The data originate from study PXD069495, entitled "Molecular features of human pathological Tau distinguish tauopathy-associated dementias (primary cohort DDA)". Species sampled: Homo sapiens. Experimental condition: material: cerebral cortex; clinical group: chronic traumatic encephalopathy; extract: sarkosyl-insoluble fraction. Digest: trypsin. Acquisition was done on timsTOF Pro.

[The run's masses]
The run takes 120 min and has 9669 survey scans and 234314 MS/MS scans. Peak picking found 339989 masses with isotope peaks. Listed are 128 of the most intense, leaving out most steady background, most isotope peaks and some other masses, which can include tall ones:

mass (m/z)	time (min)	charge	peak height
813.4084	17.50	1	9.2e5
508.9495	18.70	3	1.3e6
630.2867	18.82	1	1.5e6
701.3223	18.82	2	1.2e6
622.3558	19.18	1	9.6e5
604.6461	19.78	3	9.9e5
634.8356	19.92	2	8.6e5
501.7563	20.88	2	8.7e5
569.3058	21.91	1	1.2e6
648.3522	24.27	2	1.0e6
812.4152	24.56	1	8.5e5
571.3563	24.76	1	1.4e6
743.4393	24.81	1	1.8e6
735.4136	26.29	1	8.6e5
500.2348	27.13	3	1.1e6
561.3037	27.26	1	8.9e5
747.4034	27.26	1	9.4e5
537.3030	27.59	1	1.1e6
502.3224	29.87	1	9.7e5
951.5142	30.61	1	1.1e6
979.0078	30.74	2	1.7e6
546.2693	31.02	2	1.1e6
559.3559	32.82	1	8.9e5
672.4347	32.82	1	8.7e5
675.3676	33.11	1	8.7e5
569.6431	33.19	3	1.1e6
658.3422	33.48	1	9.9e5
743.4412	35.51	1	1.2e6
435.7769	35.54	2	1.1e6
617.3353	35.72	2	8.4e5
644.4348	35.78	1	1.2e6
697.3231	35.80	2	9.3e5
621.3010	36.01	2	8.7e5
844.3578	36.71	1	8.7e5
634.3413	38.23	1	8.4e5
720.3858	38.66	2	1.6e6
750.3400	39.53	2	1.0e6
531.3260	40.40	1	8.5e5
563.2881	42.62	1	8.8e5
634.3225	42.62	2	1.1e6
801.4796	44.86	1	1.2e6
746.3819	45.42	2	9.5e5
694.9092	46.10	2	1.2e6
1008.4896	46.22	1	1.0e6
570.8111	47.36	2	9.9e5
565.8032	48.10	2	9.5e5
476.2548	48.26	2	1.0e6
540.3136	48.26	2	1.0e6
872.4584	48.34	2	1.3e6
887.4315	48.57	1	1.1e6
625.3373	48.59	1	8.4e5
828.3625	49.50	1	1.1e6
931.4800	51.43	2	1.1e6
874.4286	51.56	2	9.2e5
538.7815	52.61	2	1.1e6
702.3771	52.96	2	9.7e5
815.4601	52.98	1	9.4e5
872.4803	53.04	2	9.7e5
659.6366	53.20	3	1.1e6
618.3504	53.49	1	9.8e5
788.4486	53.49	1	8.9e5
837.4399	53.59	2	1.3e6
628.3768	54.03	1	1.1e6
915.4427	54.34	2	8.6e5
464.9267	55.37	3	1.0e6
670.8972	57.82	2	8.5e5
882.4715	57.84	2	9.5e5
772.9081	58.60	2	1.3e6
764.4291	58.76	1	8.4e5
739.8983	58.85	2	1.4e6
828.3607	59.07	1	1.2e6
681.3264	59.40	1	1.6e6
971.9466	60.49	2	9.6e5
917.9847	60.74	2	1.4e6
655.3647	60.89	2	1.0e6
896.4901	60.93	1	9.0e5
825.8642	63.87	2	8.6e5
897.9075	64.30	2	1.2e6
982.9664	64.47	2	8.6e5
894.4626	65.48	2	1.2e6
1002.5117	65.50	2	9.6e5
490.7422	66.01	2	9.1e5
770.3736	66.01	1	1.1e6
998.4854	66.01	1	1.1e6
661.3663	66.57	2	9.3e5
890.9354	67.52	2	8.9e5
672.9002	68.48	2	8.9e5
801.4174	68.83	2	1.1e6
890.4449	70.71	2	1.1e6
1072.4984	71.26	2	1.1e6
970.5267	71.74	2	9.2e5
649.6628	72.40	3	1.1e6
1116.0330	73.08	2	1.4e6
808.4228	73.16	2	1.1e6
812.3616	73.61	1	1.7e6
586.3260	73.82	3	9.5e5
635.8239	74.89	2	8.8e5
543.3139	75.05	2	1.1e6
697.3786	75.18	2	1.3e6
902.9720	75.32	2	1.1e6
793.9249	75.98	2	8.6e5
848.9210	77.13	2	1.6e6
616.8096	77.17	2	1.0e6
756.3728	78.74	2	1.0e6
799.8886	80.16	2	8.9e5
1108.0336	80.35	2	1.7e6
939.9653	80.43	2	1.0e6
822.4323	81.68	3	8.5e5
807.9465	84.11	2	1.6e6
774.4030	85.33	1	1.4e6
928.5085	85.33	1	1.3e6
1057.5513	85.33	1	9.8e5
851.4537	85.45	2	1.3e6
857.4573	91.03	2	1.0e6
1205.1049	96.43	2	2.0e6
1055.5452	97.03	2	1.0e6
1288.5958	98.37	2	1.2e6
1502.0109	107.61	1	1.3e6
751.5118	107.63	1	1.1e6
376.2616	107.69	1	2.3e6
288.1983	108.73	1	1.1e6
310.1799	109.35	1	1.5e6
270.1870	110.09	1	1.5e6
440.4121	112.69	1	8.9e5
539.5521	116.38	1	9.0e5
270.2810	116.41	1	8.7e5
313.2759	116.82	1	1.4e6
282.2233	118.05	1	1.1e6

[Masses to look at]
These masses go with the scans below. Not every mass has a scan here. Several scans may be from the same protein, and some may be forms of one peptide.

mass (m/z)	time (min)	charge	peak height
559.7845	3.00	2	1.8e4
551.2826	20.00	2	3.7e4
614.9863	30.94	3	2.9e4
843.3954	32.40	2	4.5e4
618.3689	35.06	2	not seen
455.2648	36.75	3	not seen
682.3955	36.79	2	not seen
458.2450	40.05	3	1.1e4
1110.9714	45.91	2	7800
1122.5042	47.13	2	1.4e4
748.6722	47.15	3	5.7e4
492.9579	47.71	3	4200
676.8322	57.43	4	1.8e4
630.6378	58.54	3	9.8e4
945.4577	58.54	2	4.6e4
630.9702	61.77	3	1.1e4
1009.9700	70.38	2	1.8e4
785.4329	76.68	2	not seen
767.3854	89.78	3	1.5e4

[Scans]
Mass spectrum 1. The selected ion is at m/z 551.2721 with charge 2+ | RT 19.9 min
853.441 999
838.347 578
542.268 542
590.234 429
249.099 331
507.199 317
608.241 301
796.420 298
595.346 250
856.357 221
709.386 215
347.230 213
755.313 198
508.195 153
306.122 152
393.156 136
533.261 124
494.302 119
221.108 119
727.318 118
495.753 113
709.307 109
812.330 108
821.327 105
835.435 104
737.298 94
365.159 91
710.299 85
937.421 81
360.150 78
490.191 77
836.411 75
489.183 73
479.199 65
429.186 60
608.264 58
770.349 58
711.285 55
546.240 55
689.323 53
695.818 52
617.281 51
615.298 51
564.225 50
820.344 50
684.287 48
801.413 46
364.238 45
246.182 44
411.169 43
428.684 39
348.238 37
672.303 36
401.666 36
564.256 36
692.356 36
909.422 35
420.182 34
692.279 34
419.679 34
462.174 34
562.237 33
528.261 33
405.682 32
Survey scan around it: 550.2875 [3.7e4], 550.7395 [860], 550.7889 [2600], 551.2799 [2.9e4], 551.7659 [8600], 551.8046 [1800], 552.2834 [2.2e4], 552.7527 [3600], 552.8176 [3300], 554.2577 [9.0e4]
Likeliest peptide: (pyro)-QHGSNTFTVK [confident]
Protein: Myc box-dependent-interacting protein 1 (BIN1, O00499)
Peaks accounted for: 246.182 y2 | 249.099 b2 | 306.122 b3 | 347.230 y3 | 360.150 internal-GSNT | 365.159 a4 | 393.156 b4 | 419.679 b8-H2O²⁺ | 420.182 b8-H2O²⁺+i | 428.684 b8²⁺ | 479.199 a5 | 489.183 b5-H2O | 494.302 y4 | 495.753 y9²⁺ | 507.199 b5 | 542.268 precursor-H2O²⁺ | 590.234 b6-H2O | 595.346 y5 | 608.241 b6 | 692.356 y6-NH3 | 709.386 y6 | 727.318 a7 | 737.298 b7-H2O | 755.313 b7 | 796.420 y7 | 835.435 y8-H2O | 836.411 y8-NH3 | 838.347 b8-H2O | 853.441 y8 | 856.357 b8 | 937.421 b9-H2O

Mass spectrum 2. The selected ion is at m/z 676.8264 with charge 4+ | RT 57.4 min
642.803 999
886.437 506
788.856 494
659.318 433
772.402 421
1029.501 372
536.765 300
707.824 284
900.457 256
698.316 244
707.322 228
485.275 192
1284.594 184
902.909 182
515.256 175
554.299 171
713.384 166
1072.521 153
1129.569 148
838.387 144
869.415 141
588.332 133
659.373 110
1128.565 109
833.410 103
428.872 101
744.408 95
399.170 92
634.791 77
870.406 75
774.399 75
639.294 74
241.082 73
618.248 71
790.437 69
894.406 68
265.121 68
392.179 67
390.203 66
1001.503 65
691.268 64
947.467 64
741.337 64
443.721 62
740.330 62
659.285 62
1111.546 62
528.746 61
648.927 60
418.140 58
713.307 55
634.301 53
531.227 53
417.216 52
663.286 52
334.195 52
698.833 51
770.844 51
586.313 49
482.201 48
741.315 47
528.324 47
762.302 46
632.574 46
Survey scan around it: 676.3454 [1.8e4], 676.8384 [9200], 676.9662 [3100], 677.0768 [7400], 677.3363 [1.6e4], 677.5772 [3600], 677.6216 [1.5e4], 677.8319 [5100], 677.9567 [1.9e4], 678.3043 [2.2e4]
Likeliest peptide: KLNEC(pam)LQEVYEPDWPGRDEANK [probable]
Protein: Myc box-dependent-interacting protein 1 (BIN1, O00499)
Peaks accounted for: 392.179 internal-EVY | 418.140 internal-NEC(pam) | 428.872 y11³⁺ | 443.721 y8²⁺ | 485.275 b4 | 515.256 b8²⁺ | 536.765 y9²⁺ | 642.803 y11²⁺ | 659.318 b5 | 698.316 y12-H2O²⁺ | 707.322 y12²⁺ | 707.824 y12²⁺+i | 744.408 a6 | 772.402 b6 | 788.856 y13²⁺ | 838.387 y14²⁺ | 869.415 y8-NH3 | 886.437 y8 | 894.406 y15-NH3²⁺ | 900.457 b7 | 902.909 y15²⁺ | 1001.503 a8 | 1029.501 b8 | 1072.521 y9 | 1111.546 b9-NH3 | 1128.565 b9 | 1129.569 b9+i | 1284.594 y11

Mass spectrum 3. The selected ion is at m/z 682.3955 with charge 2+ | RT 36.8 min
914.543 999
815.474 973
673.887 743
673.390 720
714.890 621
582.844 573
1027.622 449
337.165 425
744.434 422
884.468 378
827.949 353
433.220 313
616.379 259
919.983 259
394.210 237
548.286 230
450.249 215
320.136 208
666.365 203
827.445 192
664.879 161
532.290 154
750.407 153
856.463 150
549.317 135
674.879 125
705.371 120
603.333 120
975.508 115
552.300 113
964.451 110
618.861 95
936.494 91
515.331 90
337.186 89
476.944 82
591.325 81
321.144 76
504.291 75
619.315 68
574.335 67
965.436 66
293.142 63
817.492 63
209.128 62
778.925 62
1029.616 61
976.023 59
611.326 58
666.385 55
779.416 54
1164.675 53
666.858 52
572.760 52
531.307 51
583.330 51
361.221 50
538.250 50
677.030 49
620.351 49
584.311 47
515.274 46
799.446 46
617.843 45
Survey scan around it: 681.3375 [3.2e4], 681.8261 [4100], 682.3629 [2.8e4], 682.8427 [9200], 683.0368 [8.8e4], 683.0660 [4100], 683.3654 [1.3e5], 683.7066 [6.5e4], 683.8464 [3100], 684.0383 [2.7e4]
Likeliest peptide: QAHLVAQTNLLR [confident]
Protein: Myc box-dependent-interacting protein 1 (BIN1, O00499)
Peaks accounted for: 320.136 b3-NH3 | 337.165 b3 | 433.220 b4-NH3 | 450.249 b4 | 515.331 y4 | 531.307 b5-H2O | 532.290 b5-NH3 | 549.317 b5 | 574.335 y10-NH3²⁺ | 582.844 y10²⁺ | 603.333 b6-NH3 | 616.379 y5 | 620.351 b6 | 673.390 precursor-H2O²⁺ | 673.887 precursor-NH3²⁺ | 744.434 y6 | 815.474 y7 | 914.543 y8 | 1027.622 y9 | 1164.675 y10

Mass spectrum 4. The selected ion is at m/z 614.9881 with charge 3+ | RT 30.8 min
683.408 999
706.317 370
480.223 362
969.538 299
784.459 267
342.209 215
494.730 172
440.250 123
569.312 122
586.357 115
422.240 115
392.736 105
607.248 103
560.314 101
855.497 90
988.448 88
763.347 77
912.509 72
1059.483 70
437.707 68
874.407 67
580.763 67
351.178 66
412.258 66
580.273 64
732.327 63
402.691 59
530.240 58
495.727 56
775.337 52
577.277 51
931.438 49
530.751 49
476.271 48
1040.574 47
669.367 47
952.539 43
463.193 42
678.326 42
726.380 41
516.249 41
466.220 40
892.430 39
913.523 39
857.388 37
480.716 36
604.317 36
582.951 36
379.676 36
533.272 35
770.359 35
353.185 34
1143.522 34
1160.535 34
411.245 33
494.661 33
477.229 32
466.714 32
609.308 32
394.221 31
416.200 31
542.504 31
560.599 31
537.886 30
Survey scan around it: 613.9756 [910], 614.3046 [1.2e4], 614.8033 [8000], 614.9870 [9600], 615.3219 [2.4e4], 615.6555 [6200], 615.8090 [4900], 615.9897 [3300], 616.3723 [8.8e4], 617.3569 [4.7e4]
Likeliest peptide: VNHEPEPAGGATPGATLPK [confident]
Protein: Myc box-dependent-interacting protein 1 (BIN1, O00499)
Peaks accounted for: 342.209 y7²⁺ | 351.178 b3 | 392.736 y8²⁺ | 437.707 b8²⁺ | 440.250 internal-PGATL | 463.193 b4-NH3 | 466.220 b9²⁺ | 476.271 y11-H2O²⁺ | 480.223 b4 | 494.730 b10²⁺ | 530.240 b11²⁺ | 560.314 y13-H2O²⁺ | 569.312 y13²⁺ | 577.277 b5 | 580.763 b12²⁺ | 586.357 y6 | 609.308 precursor-NH3³⁺ | 678.326 a6 | 683.408 y7 | 706.317 b6 | 784.459 y8 | 855.497 y9 | 857.388 b8-NH3 | 874.407 b8 | 912.509 y10 | 931.438 b9 | 969.538 y11 | 988.448 b10 | 1040.574 y12 | 1059.483 b11 | 1143.522 b12-NH3 | 1160.535 b12

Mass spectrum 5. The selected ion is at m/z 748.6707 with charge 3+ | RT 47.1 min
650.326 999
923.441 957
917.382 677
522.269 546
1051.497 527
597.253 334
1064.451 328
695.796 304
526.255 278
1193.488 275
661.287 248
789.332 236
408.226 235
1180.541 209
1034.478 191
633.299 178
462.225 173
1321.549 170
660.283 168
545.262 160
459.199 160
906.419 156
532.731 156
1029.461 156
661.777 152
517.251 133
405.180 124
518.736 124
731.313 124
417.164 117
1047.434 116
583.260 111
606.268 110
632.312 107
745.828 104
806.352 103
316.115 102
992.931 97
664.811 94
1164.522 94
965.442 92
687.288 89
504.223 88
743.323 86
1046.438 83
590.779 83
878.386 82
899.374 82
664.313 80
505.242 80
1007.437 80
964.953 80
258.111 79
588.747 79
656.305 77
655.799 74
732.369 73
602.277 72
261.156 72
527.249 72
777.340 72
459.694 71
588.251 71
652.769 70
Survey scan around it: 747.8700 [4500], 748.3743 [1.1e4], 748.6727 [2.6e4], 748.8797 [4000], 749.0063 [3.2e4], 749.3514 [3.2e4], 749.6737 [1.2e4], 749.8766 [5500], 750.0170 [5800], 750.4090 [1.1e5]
Likeliest peptide: ADETKDEQFEQC(pam)VQNFNK [confident]
Protein: Myc box-dependent-interacting protein 1 (BIN1, O00499)
Peaks accounted for: 258.111 internal-EQ | 261.156 y2 | 316.115 b3 | 405.180 internal-EQF | 408.226 y3 | 417.164 b4 | 459.199 b8²⁺ | 462.225 y7²⁺ | 504.223 internal-QNFN | 505.242 y4-NH3 | 522.269 y4 | 526.255 y8²⁺ | 527.249 b5-H2O | 532.731 b9²⁺ | 545.262 b5 | 588.251 b10-H2O²⁺ | 588.747 b10-NH3²⁺ | 590.779 y9²⁺ | 597.253 b10²⁺ | 633.299 y5-NH3 | 650.326 y5 | 652.769 b11-NH3²⁺ | 655.799 y10-NH3²⁺ | 656.305 y10-NH3²⁺+i | 660.283 b6 | 661.287 b11²⁺ | 664.313 y10²⁺ | 664.811 y10²⁺+i | 732.369 y6-NH3 | 789.332 b7 | 899.374 b8-H2O | 906.419 y7-NH3 | 917.382 b8 | 923.441 y7 | 964.953 y15²⁺ | 1029.461 y16²⁺ | 1034.478 y8-NH3 | 1046.438 b9-H2O | 1047.434 b9-NH3 | 1051.497 y8 | 1064.451 b9 | 1180.541 y9 | 1193.488 b10 | 1321.549 b11

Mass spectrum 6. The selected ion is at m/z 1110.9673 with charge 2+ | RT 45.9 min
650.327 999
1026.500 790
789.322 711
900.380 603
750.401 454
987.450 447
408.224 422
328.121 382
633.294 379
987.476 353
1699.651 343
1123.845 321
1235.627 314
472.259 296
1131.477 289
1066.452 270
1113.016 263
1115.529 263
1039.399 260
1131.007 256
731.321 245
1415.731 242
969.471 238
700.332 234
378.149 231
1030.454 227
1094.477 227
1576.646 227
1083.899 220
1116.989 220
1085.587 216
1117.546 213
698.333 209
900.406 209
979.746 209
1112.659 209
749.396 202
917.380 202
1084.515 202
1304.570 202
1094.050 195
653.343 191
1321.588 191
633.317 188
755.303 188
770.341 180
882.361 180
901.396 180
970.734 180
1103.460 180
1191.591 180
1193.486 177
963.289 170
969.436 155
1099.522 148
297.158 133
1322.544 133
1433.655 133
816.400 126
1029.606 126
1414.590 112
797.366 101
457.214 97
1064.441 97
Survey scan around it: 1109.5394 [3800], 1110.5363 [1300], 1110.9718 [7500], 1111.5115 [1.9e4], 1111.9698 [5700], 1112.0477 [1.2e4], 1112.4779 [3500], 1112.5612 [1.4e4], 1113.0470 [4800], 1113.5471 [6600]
Compared with scan 5, this peptide measures about 23.07 Da lighter. The peaks in common include scan 5's b7, b8, b9, b10, y3 and y5. Shifted by that mass: scan 5's y7 to 900.380.
Likeliest peptide: ADETKDEQFEQC(triox)VQNFNK [probable]
Protein: Myc box-dependent-interacting protein 1 (BIN1, O00499)
Peaks accounted for: 408.224 y3 | 633.294 y5-NH3 | 650.327 y5 | 749.396 y6 | 789.322 b7 | 900.380 y7 | 917.380 b8 | 1064.441 b9 | 1066.452 y17-H2O²⁺ | 1193.486 b10 | 1304.570 y10 | 1414.590 y11-H2O | 1699.651 b14

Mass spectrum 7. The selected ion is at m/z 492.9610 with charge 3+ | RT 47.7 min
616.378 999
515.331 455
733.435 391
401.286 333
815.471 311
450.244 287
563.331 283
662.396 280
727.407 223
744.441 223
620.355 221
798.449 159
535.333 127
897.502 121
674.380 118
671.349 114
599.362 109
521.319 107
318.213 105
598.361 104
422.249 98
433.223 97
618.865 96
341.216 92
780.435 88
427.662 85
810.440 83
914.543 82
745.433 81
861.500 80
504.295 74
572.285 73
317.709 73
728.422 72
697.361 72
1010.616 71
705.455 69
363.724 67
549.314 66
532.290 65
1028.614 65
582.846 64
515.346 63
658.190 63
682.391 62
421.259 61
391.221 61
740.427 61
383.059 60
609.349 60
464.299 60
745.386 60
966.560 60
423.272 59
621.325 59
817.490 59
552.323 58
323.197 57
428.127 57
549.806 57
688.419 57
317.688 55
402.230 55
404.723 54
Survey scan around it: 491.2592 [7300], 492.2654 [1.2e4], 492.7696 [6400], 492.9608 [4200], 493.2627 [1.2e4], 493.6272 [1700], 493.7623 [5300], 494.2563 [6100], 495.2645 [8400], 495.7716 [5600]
Compared with scan 3, the neutral mass is about 113.08 Da heavier. Recurring here: that scan's y4, y5, y6, y7, y8 and y10²⁺. Shifted by that mass: that scan's b3 to 450.244 (b4 here), b4 to 563.331 (b5 here), b5 to 662.396 (b6 here), b6 to 733.435 (b7 here).
Likeliest peptide: LQAHLVAQTNLLR [confident]
Protein: Myc box-dependent-interacting protein 1 (BIN1, O00499)
Peaks accounted for: 341.216 internal-NLL | 401.286 y3 | 421.259 internal-AHLV | 422.249 b8-H2O²⁺ | 433.223 b4-NH3 | 450.244 b4 | 515.331 y4 | 535.333 a5 | 563.331 b5 | 582.846 y10²⁺ | 598.361 y5-H2O | 609.349 y11-H2O²⁺ | 616.378 y5 | 662.396 b6 | 682.391 y12²⁺ | 727.407 y6-NH3 | 733.435 b7 | 744.441 y6 | 798.449 y7-NH3 | 815.471 y7 | 861.500 b8 | 897.502 y8-NH3 | 914.543 y8

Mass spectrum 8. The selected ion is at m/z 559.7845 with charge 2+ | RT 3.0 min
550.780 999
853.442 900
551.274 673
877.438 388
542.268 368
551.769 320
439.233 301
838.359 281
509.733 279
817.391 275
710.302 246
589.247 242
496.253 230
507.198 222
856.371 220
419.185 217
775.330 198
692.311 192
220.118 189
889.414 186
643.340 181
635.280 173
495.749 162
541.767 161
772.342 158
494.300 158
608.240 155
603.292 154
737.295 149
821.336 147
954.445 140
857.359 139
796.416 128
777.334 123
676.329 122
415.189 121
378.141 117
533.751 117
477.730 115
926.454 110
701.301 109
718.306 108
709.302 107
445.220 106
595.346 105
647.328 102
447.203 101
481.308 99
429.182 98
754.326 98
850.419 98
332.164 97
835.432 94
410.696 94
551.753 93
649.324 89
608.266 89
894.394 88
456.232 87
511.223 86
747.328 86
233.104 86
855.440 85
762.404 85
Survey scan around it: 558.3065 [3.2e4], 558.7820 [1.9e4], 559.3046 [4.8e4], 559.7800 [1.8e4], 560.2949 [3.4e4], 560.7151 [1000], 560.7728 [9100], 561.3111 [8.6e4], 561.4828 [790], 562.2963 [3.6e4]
Relative to scan 1, this peptide measures about 17.02 Da heavier. Recurring here: that scan's y4, y5, y7, y8 and y9²⁺. Moved by the same mass: scan 1's b7 to 772.342.
Likeliest peptide: QHGSNTFTVK [confident]
Protein: Myc box-dependent-interacting protein 1 (BIN1, O00499)
Peaks accounted for: 477.730 b9-H2O²⁺ | 494.300 y4 | 495.749 y9²⁺ | 507.198 b5-NH3 | 550.780 precursor-H2O²⁺ | 551.274 precursor-NH3²⁺ | 595.346 y5 | 608.240 b6-NH3 | 754.326 b7-H2O | 772.342 b7 | 796.416 y7 | 835.432 y8-H2O | 853.442 y8 | 856.371 b8-NH3 | 954.445 b9-H2O

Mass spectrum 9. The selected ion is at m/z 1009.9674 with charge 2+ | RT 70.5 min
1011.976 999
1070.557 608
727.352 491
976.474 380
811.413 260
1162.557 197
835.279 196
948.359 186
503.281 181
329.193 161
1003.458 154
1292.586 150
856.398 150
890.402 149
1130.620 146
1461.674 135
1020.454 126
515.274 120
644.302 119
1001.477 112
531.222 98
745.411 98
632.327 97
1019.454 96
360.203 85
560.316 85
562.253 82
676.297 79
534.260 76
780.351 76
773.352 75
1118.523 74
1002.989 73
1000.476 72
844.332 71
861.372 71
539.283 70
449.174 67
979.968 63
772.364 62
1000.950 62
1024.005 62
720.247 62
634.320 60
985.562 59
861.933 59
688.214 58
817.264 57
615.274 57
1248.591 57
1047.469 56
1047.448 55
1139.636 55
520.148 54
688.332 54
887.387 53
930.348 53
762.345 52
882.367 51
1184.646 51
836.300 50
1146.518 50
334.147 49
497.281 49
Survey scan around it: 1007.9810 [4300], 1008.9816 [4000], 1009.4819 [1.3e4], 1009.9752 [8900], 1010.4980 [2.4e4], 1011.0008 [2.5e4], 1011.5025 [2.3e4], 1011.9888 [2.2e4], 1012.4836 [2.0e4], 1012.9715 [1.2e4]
Likeliest peptide: LNEC(pam)LQEVYEPDWPGR [confident]
Protein: Myc box-dependent-interacting protein 1 (BIN1, O00499)
Peaks accounted for: 329.193 y3 | 515.274 y4 | 531.222 b4 | 615.274 y10-H2O²⁺ | 644.302 b5 | 727.352 y6 | 772.364 b6 | 856.398 y7 | 887.387 y14-H2O²⁺ | 1000.476 b8 | 1000.950 precursor-H2O²⁺ | 1019.454 y8 | 1118.523 y9 | 1146.518 b9-NH3 | 1292.586 b10
Likely interfering peptide: DSSDDWEIPDGQITVGQR (2+, m/z 1009.46): 520.148 b5 | 560.316 y5 | 835.279 b7 | 948.359 b8 | 1070.557 y10

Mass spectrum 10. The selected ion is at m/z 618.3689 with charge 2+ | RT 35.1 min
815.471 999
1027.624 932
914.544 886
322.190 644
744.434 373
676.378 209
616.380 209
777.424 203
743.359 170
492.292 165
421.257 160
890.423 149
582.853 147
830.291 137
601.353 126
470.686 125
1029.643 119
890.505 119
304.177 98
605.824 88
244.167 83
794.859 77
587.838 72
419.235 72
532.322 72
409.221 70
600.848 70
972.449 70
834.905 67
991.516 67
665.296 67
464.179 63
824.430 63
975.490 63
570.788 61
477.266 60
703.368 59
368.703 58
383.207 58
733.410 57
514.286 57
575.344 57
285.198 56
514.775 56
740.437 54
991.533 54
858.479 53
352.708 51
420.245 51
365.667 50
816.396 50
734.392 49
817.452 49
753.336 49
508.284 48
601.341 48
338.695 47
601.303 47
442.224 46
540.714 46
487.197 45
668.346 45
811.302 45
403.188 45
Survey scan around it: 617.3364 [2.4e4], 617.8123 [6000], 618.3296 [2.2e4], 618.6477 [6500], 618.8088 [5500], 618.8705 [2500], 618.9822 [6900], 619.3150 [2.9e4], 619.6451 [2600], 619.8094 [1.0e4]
Relative to scan 3, this peptide measures about 128.05 Da lighter. Recurring here: scan 3's y5, y6, y7, y8, y9 and y10²⁺. Moved by the same mass: scan 3's b4 to 322.190 (b3 here), b5 to 421.257 (b4 here), b6 to 492.292 (b5 here).
Likeliest peptide: AHLVAQTNLLR [confident]
Protein: Myc box-dependent-interacting protein 1 (BIN1, O00499)
Peaks accounted for: 304.177 b3-H2O | 322.190 b3 | 409.221 b8-H2O²⁺ | 421.257 b4 | 492.292 b5 | 582.853 y10²⁺ | 616.380 y5 | 744.434 y6 | 815.471 y7 | 914.544 y8 | 1027.624 y9

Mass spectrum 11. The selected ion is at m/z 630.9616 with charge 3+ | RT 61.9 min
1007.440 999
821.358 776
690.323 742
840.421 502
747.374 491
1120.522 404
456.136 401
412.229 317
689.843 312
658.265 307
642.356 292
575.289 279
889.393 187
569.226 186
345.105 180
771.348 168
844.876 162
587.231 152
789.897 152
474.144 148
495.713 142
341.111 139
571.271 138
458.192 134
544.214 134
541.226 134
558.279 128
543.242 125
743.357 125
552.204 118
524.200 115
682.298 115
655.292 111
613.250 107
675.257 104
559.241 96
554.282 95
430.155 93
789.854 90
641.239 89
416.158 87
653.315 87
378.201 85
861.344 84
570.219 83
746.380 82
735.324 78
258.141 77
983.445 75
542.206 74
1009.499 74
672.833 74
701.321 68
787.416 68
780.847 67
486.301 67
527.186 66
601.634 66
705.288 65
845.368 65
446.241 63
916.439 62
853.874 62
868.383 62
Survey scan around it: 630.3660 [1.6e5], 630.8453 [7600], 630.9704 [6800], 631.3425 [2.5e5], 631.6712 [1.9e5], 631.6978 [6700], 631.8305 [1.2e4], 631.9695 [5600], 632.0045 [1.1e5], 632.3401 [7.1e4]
Likeliest peptide: IAEN(deam)NDLLWMDYHQK [possible]; else IAENN(deam)DLLWMDYHQK [possible]
Protein: Myc box-dependent-interacting protein 1 (BIN1, O00499)
Peaks accounted for (first sequence): 258.141 y2-NH3 | 345.105 internal-N(deam)ND | 412.229 y3 | 416.158 internal-DYH | 430.155 internal-AEN(deam)N | 474.144 internal-EN(deam)ND | 495.713 y7-NH3²⁺ | 543.242 b5 | 544.214 internal-DYHQ | 575.289 y4 | 641.239 b6-NH3 | 658.265 b6 | 690.323 y5 | 743.357 a7 | 771.348 b7 | 780.847 y12-NH3²⁺ | 821.358 y6 | 844.876 y13-H2O²⁺ | 845.368 y13-NH3²⁺ | 853.874 y13²⁺ | 889.393 y14²⁺ | 1007.440 y7 | 1120.522 y8

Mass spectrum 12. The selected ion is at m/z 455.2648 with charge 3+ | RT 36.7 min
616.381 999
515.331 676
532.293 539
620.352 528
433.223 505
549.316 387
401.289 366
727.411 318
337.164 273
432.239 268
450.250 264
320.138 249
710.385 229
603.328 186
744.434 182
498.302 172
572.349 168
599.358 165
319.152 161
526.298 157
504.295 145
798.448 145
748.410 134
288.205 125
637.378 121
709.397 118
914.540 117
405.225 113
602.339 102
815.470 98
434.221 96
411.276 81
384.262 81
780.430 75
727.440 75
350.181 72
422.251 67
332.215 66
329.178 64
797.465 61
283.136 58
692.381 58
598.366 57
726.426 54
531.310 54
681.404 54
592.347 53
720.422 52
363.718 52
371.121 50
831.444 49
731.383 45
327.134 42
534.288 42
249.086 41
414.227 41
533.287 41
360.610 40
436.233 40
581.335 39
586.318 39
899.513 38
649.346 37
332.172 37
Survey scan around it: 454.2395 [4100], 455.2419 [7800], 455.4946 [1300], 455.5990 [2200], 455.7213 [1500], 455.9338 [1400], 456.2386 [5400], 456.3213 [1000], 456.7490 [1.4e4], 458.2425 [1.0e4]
Same neutral mass as scan 3, in a different charge state and at about the same time. Shared peaks include that scan's b4, b5, b6, y4, y5, y6, y7 and y8.
Likeliest peptide: QAHLVAQTNLLR [confident]
Protein: Myc box-dependent-interacting protein 1 (BIN1, O00499)
Peaks accounted for: 288.205 y2 | 319.152 b3-H2O | 320.138 b3-NH3 | 337.164 b3 | 363.718 y6-H2O²⁺ | 384.262 y3-NH3 | 401.289 y3 | 422.251 a4 | 432.239 b4-H2O | 433.223 b4-NH3 | 450.250 b4 | 498.302 y4-NH3 | 515.331 y4 | 531.310 b5-H2O | 532.293 b5-NH3 | 549.316 b5 | 598.366 y5-H2O | 599.358 y5-NH3 | 602.339 b6-H2O | 603.328 b6-NH3 | 616.381 y5 | 620.352 b6 | 720.422 a7 | 726.426 y6-H2O | 727.411 y6-NH3 | 731.383 b7-NH3 | 744.434 y6 | 748.410 b7 | 797.465 y7-H2O | 798.448 y7-NH3 | 815.470 y7 | 831.444 b8-H2O | 914.540 y8

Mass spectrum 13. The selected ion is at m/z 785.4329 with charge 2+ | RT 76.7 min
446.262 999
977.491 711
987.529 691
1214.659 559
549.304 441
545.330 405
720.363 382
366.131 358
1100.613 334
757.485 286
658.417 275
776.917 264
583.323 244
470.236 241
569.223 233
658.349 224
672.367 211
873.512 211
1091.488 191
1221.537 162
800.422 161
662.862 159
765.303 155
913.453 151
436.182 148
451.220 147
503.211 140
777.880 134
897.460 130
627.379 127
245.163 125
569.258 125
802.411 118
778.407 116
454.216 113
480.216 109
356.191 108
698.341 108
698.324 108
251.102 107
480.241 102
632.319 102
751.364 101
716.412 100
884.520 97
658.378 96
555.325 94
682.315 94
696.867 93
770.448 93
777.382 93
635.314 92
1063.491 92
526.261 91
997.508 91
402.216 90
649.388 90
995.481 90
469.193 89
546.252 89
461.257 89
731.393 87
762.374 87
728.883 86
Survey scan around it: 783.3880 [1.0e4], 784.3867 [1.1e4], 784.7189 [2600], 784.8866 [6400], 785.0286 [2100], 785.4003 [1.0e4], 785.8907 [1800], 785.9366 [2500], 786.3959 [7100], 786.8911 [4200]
Likeliest peptide: LNQNLN(deam)DVLVGLEK [confident]
Protein: Myc box-dependent-interacting protein 1 (BIN1, O00499)
Peaks accounted for: 356.191 b3 | 446.262 y4 | 470.236 b4 | 545.330 y5 | 555.325 a5 | 583.323 b5 | 658.417 y6 | 662.862 y12-H2O²⁺ | 698.341 b6 | 720.363 y13-NH3²⁺ | 728.883 y13²⁺ | 757.485 y7 | 776.917 precursor-NH3²⁺ | 987.529 y9 | 1100.613 y10 | 1214.659 y11

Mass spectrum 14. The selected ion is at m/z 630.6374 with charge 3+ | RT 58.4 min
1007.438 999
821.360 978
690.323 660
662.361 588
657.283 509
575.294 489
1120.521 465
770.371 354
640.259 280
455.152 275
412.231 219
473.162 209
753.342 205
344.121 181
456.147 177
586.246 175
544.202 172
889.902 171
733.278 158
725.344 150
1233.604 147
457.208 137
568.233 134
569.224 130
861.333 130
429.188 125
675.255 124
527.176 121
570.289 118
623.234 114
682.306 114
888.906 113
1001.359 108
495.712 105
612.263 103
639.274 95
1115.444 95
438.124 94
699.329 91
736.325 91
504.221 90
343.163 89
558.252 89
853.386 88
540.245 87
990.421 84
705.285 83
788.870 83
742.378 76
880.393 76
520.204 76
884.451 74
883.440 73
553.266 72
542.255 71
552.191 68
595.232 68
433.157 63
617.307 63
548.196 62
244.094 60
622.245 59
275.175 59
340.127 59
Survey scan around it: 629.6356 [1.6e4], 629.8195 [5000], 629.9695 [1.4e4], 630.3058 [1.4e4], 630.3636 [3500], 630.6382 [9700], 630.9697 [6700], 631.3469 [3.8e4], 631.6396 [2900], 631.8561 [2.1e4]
Likeliest peptide: IAENNDLLWMDYHQK [confident]
Protein: Myc box-dependent-interacting protein 1 (BIN1, O00499)
Peaks accounted for: 244.094 internal-EN | 275.175 y2 | 343.163 internal-NDL | 344.121 internal-NND | 412.231 y3 | 429.188 internal-YHQ | 433.157 internal-WMD | 473.162 internal-ENND | 495.712 y7-NH3²⁺ | 504.221 y7²⁺ | 542.255 b5 | 575.294 y4 | 617.307 y9²⁺ | 639.274 b6-H2O | 640.259 b6-NH3 | 657.283 b6 | 690.323 y5 | 742.378 a7 | 753.342 b7-NH3 | 770.371 b7 | 788.870 y12²⁺ | 821.360 y6 | 853.386 y13²⁺ | 880.393 y14-NH3²⁺ | 883.440 b8 | 888.906 y14²⁺ | 990.421 y7-NH3 | 1007.438 y7 | 1120.521 y8 | 1233.604 y9

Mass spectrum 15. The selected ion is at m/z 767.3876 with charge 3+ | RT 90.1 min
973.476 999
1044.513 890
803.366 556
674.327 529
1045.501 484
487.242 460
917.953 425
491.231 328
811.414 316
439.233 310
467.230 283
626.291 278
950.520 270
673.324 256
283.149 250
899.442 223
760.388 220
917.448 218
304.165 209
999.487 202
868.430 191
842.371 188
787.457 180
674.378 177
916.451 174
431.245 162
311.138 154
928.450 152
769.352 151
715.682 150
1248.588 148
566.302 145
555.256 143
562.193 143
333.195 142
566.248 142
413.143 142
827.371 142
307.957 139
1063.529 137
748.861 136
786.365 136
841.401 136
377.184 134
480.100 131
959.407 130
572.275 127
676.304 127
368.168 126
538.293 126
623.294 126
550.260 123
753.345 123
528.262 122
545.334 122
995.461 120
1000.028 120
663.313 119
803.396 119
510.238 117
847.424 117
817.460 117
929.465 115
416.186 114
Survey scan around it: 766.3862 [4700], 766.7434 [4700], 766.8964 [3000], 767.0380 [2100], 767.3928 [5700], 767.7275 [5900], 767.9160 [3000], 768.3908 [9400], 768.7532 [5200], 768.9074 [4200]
Likeliest peptide: VGFYVNTFQSIAGLEENFHK [confident]
Protein: Myc box-dependent-interacting protein 1 (BIN1, O00499)
Peaks accounted for: 304.165 b3 | 311.138 internal-FY | 377.184 internal-YVN | 431.245 y3 | 439.233 a4 | 467.230 b4 | 487.242 y8²⁺ | 528.262 y4-NH3 | 566.302 b5 | 663.313 b6-NH3 | 674.327 y5 | 760.388 y13²⁺ | 803.366 y6 | 899.442 y7-NH3 | 916.451 y7 | 917.448 y16²⁺ | 917.953 y16²⁺+i | 928.450 b8 | 973.476 y8 | 1044.513 y9 | 1063.529 y18-H2O²⁺
Likely interfering peptide: IINDDQSLYADVYLEDGLIK (3+, m/z 766.39): 545.334 y5 | 674.378 y6 | 786.365 b7 | 787.457 y7 | 950.520 y8

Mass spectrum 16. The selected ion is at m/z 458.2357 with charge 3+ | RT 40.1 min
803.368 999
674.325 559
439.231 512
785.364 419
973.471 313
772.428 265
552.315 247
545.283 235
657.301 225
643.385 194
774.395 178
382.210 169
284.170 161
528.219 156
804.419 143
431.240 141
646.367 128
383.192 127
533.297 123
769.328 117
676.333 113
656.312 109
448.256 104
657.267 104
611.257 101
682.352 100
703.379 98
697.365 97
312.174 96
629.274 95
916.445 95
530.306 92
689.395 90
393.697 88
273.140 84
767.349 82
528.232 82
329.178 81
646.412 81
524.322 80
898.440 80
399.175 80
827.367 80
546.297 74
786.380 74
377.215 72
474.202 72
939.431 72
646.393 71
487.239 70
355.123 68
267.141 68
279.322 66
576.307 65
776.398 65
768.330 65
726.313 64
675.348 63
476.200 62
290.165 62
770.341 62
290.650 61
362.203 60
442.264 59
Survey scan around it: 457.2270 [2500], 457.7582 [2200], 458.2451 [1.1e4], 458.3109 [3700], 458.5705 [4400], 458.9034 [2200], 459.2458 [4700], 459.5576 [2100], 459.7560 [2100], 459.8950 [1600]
Compared with scan 15, this peptide measures about 927.46 Da lighter. The peaks in common include that scan's y3, y5, y6, y7, y8 and y8²⁺.
Likeliest peptide: QSIAGLEENFHK [confident]
Protein: Myc box-dependent-interacting protein 1 (BIN1, O00499)
Peaks accounted for: 267.141 y2-NH3 | 273.140 y4²⁺ | 284.170 y2 | 329.178 b3 | 382.210 b4-H2O | 383.192 b4-NH3 | 399.175 internal-NFH | 431.240 y3 | 439.231 b5-H2O | 487.239 y8²⁺ | 528.219 internal-ENFH | 545.283 y4 | 552.315 b6-H2O | 656.312 y5-H2O | 657.301 y5-NH3 | 674.325 y5 | 785.364 y6-H2O | 803.368 y6 | 898.440 y7-H2O | 916.445 y7 | 973.471 y8

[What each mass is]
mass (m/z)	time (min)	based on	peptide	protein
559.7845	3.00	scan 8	QHGSNTFTVK	BIN1
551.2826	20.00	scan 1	(pyro)-QHGSNTFTVK	BIN1
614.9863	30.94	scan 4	VNHEPEPAGGATPGATLPK	BIN1
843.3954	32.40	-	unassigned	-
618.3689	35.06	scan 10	AHLVAQTNLLR	BIN1
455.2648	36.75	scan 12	QAHLVAQTNLLR	BIN1
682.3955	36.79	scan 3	QAHLVAQTNLLR	BIN1
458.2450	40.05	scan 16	QSIAGLEENFHK	BIN1
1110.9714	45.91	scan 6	ADETKDEQFEQC(triox)VQNFNK	BIN1
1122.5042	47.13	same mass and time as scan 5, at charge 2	ADETKDEQFEQC(pam)VQNFNK	BIN1
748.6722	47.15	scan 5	ADETKDEQFEQC(pam)VQNFNK	BIN1
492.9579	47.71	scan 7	LQAHLVAQTNLLR	BIN1
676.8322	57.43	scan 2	KLNEC(pam)LQEVYEPDWPGRDEANK	BIN1
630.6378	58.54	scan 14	IAENNDLLWMDYHQK	BIN1
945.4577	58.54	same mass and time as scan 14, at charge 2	IAENNDLLWMDYHQK	BIN1
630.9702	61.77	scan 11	IAEN(deam)NDLLWMDYHQK (site uncertain)	BIN1
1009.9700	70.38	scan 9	LNEC(pam)LQEVYEPDWPGR	BIN1
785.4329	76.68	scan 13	LNQNLN(deam)DVLVGLEK	BIN1
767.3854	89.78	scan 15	VGFYVNTFQSIAGLEENFHK	BIN1

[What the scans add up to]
- Scans 1, 2, 3, 4, 5, 6, 7, 8, 9, 10, 11, 12, 13, 14, 15 and 16: 12 peptides of Myc box-dependent-interacting protein 1 (BIN1, O00499). These scans cover residues 36-53, 81-117, 190-202, 235-254, 259-282 and 312-330 of its 593 residues.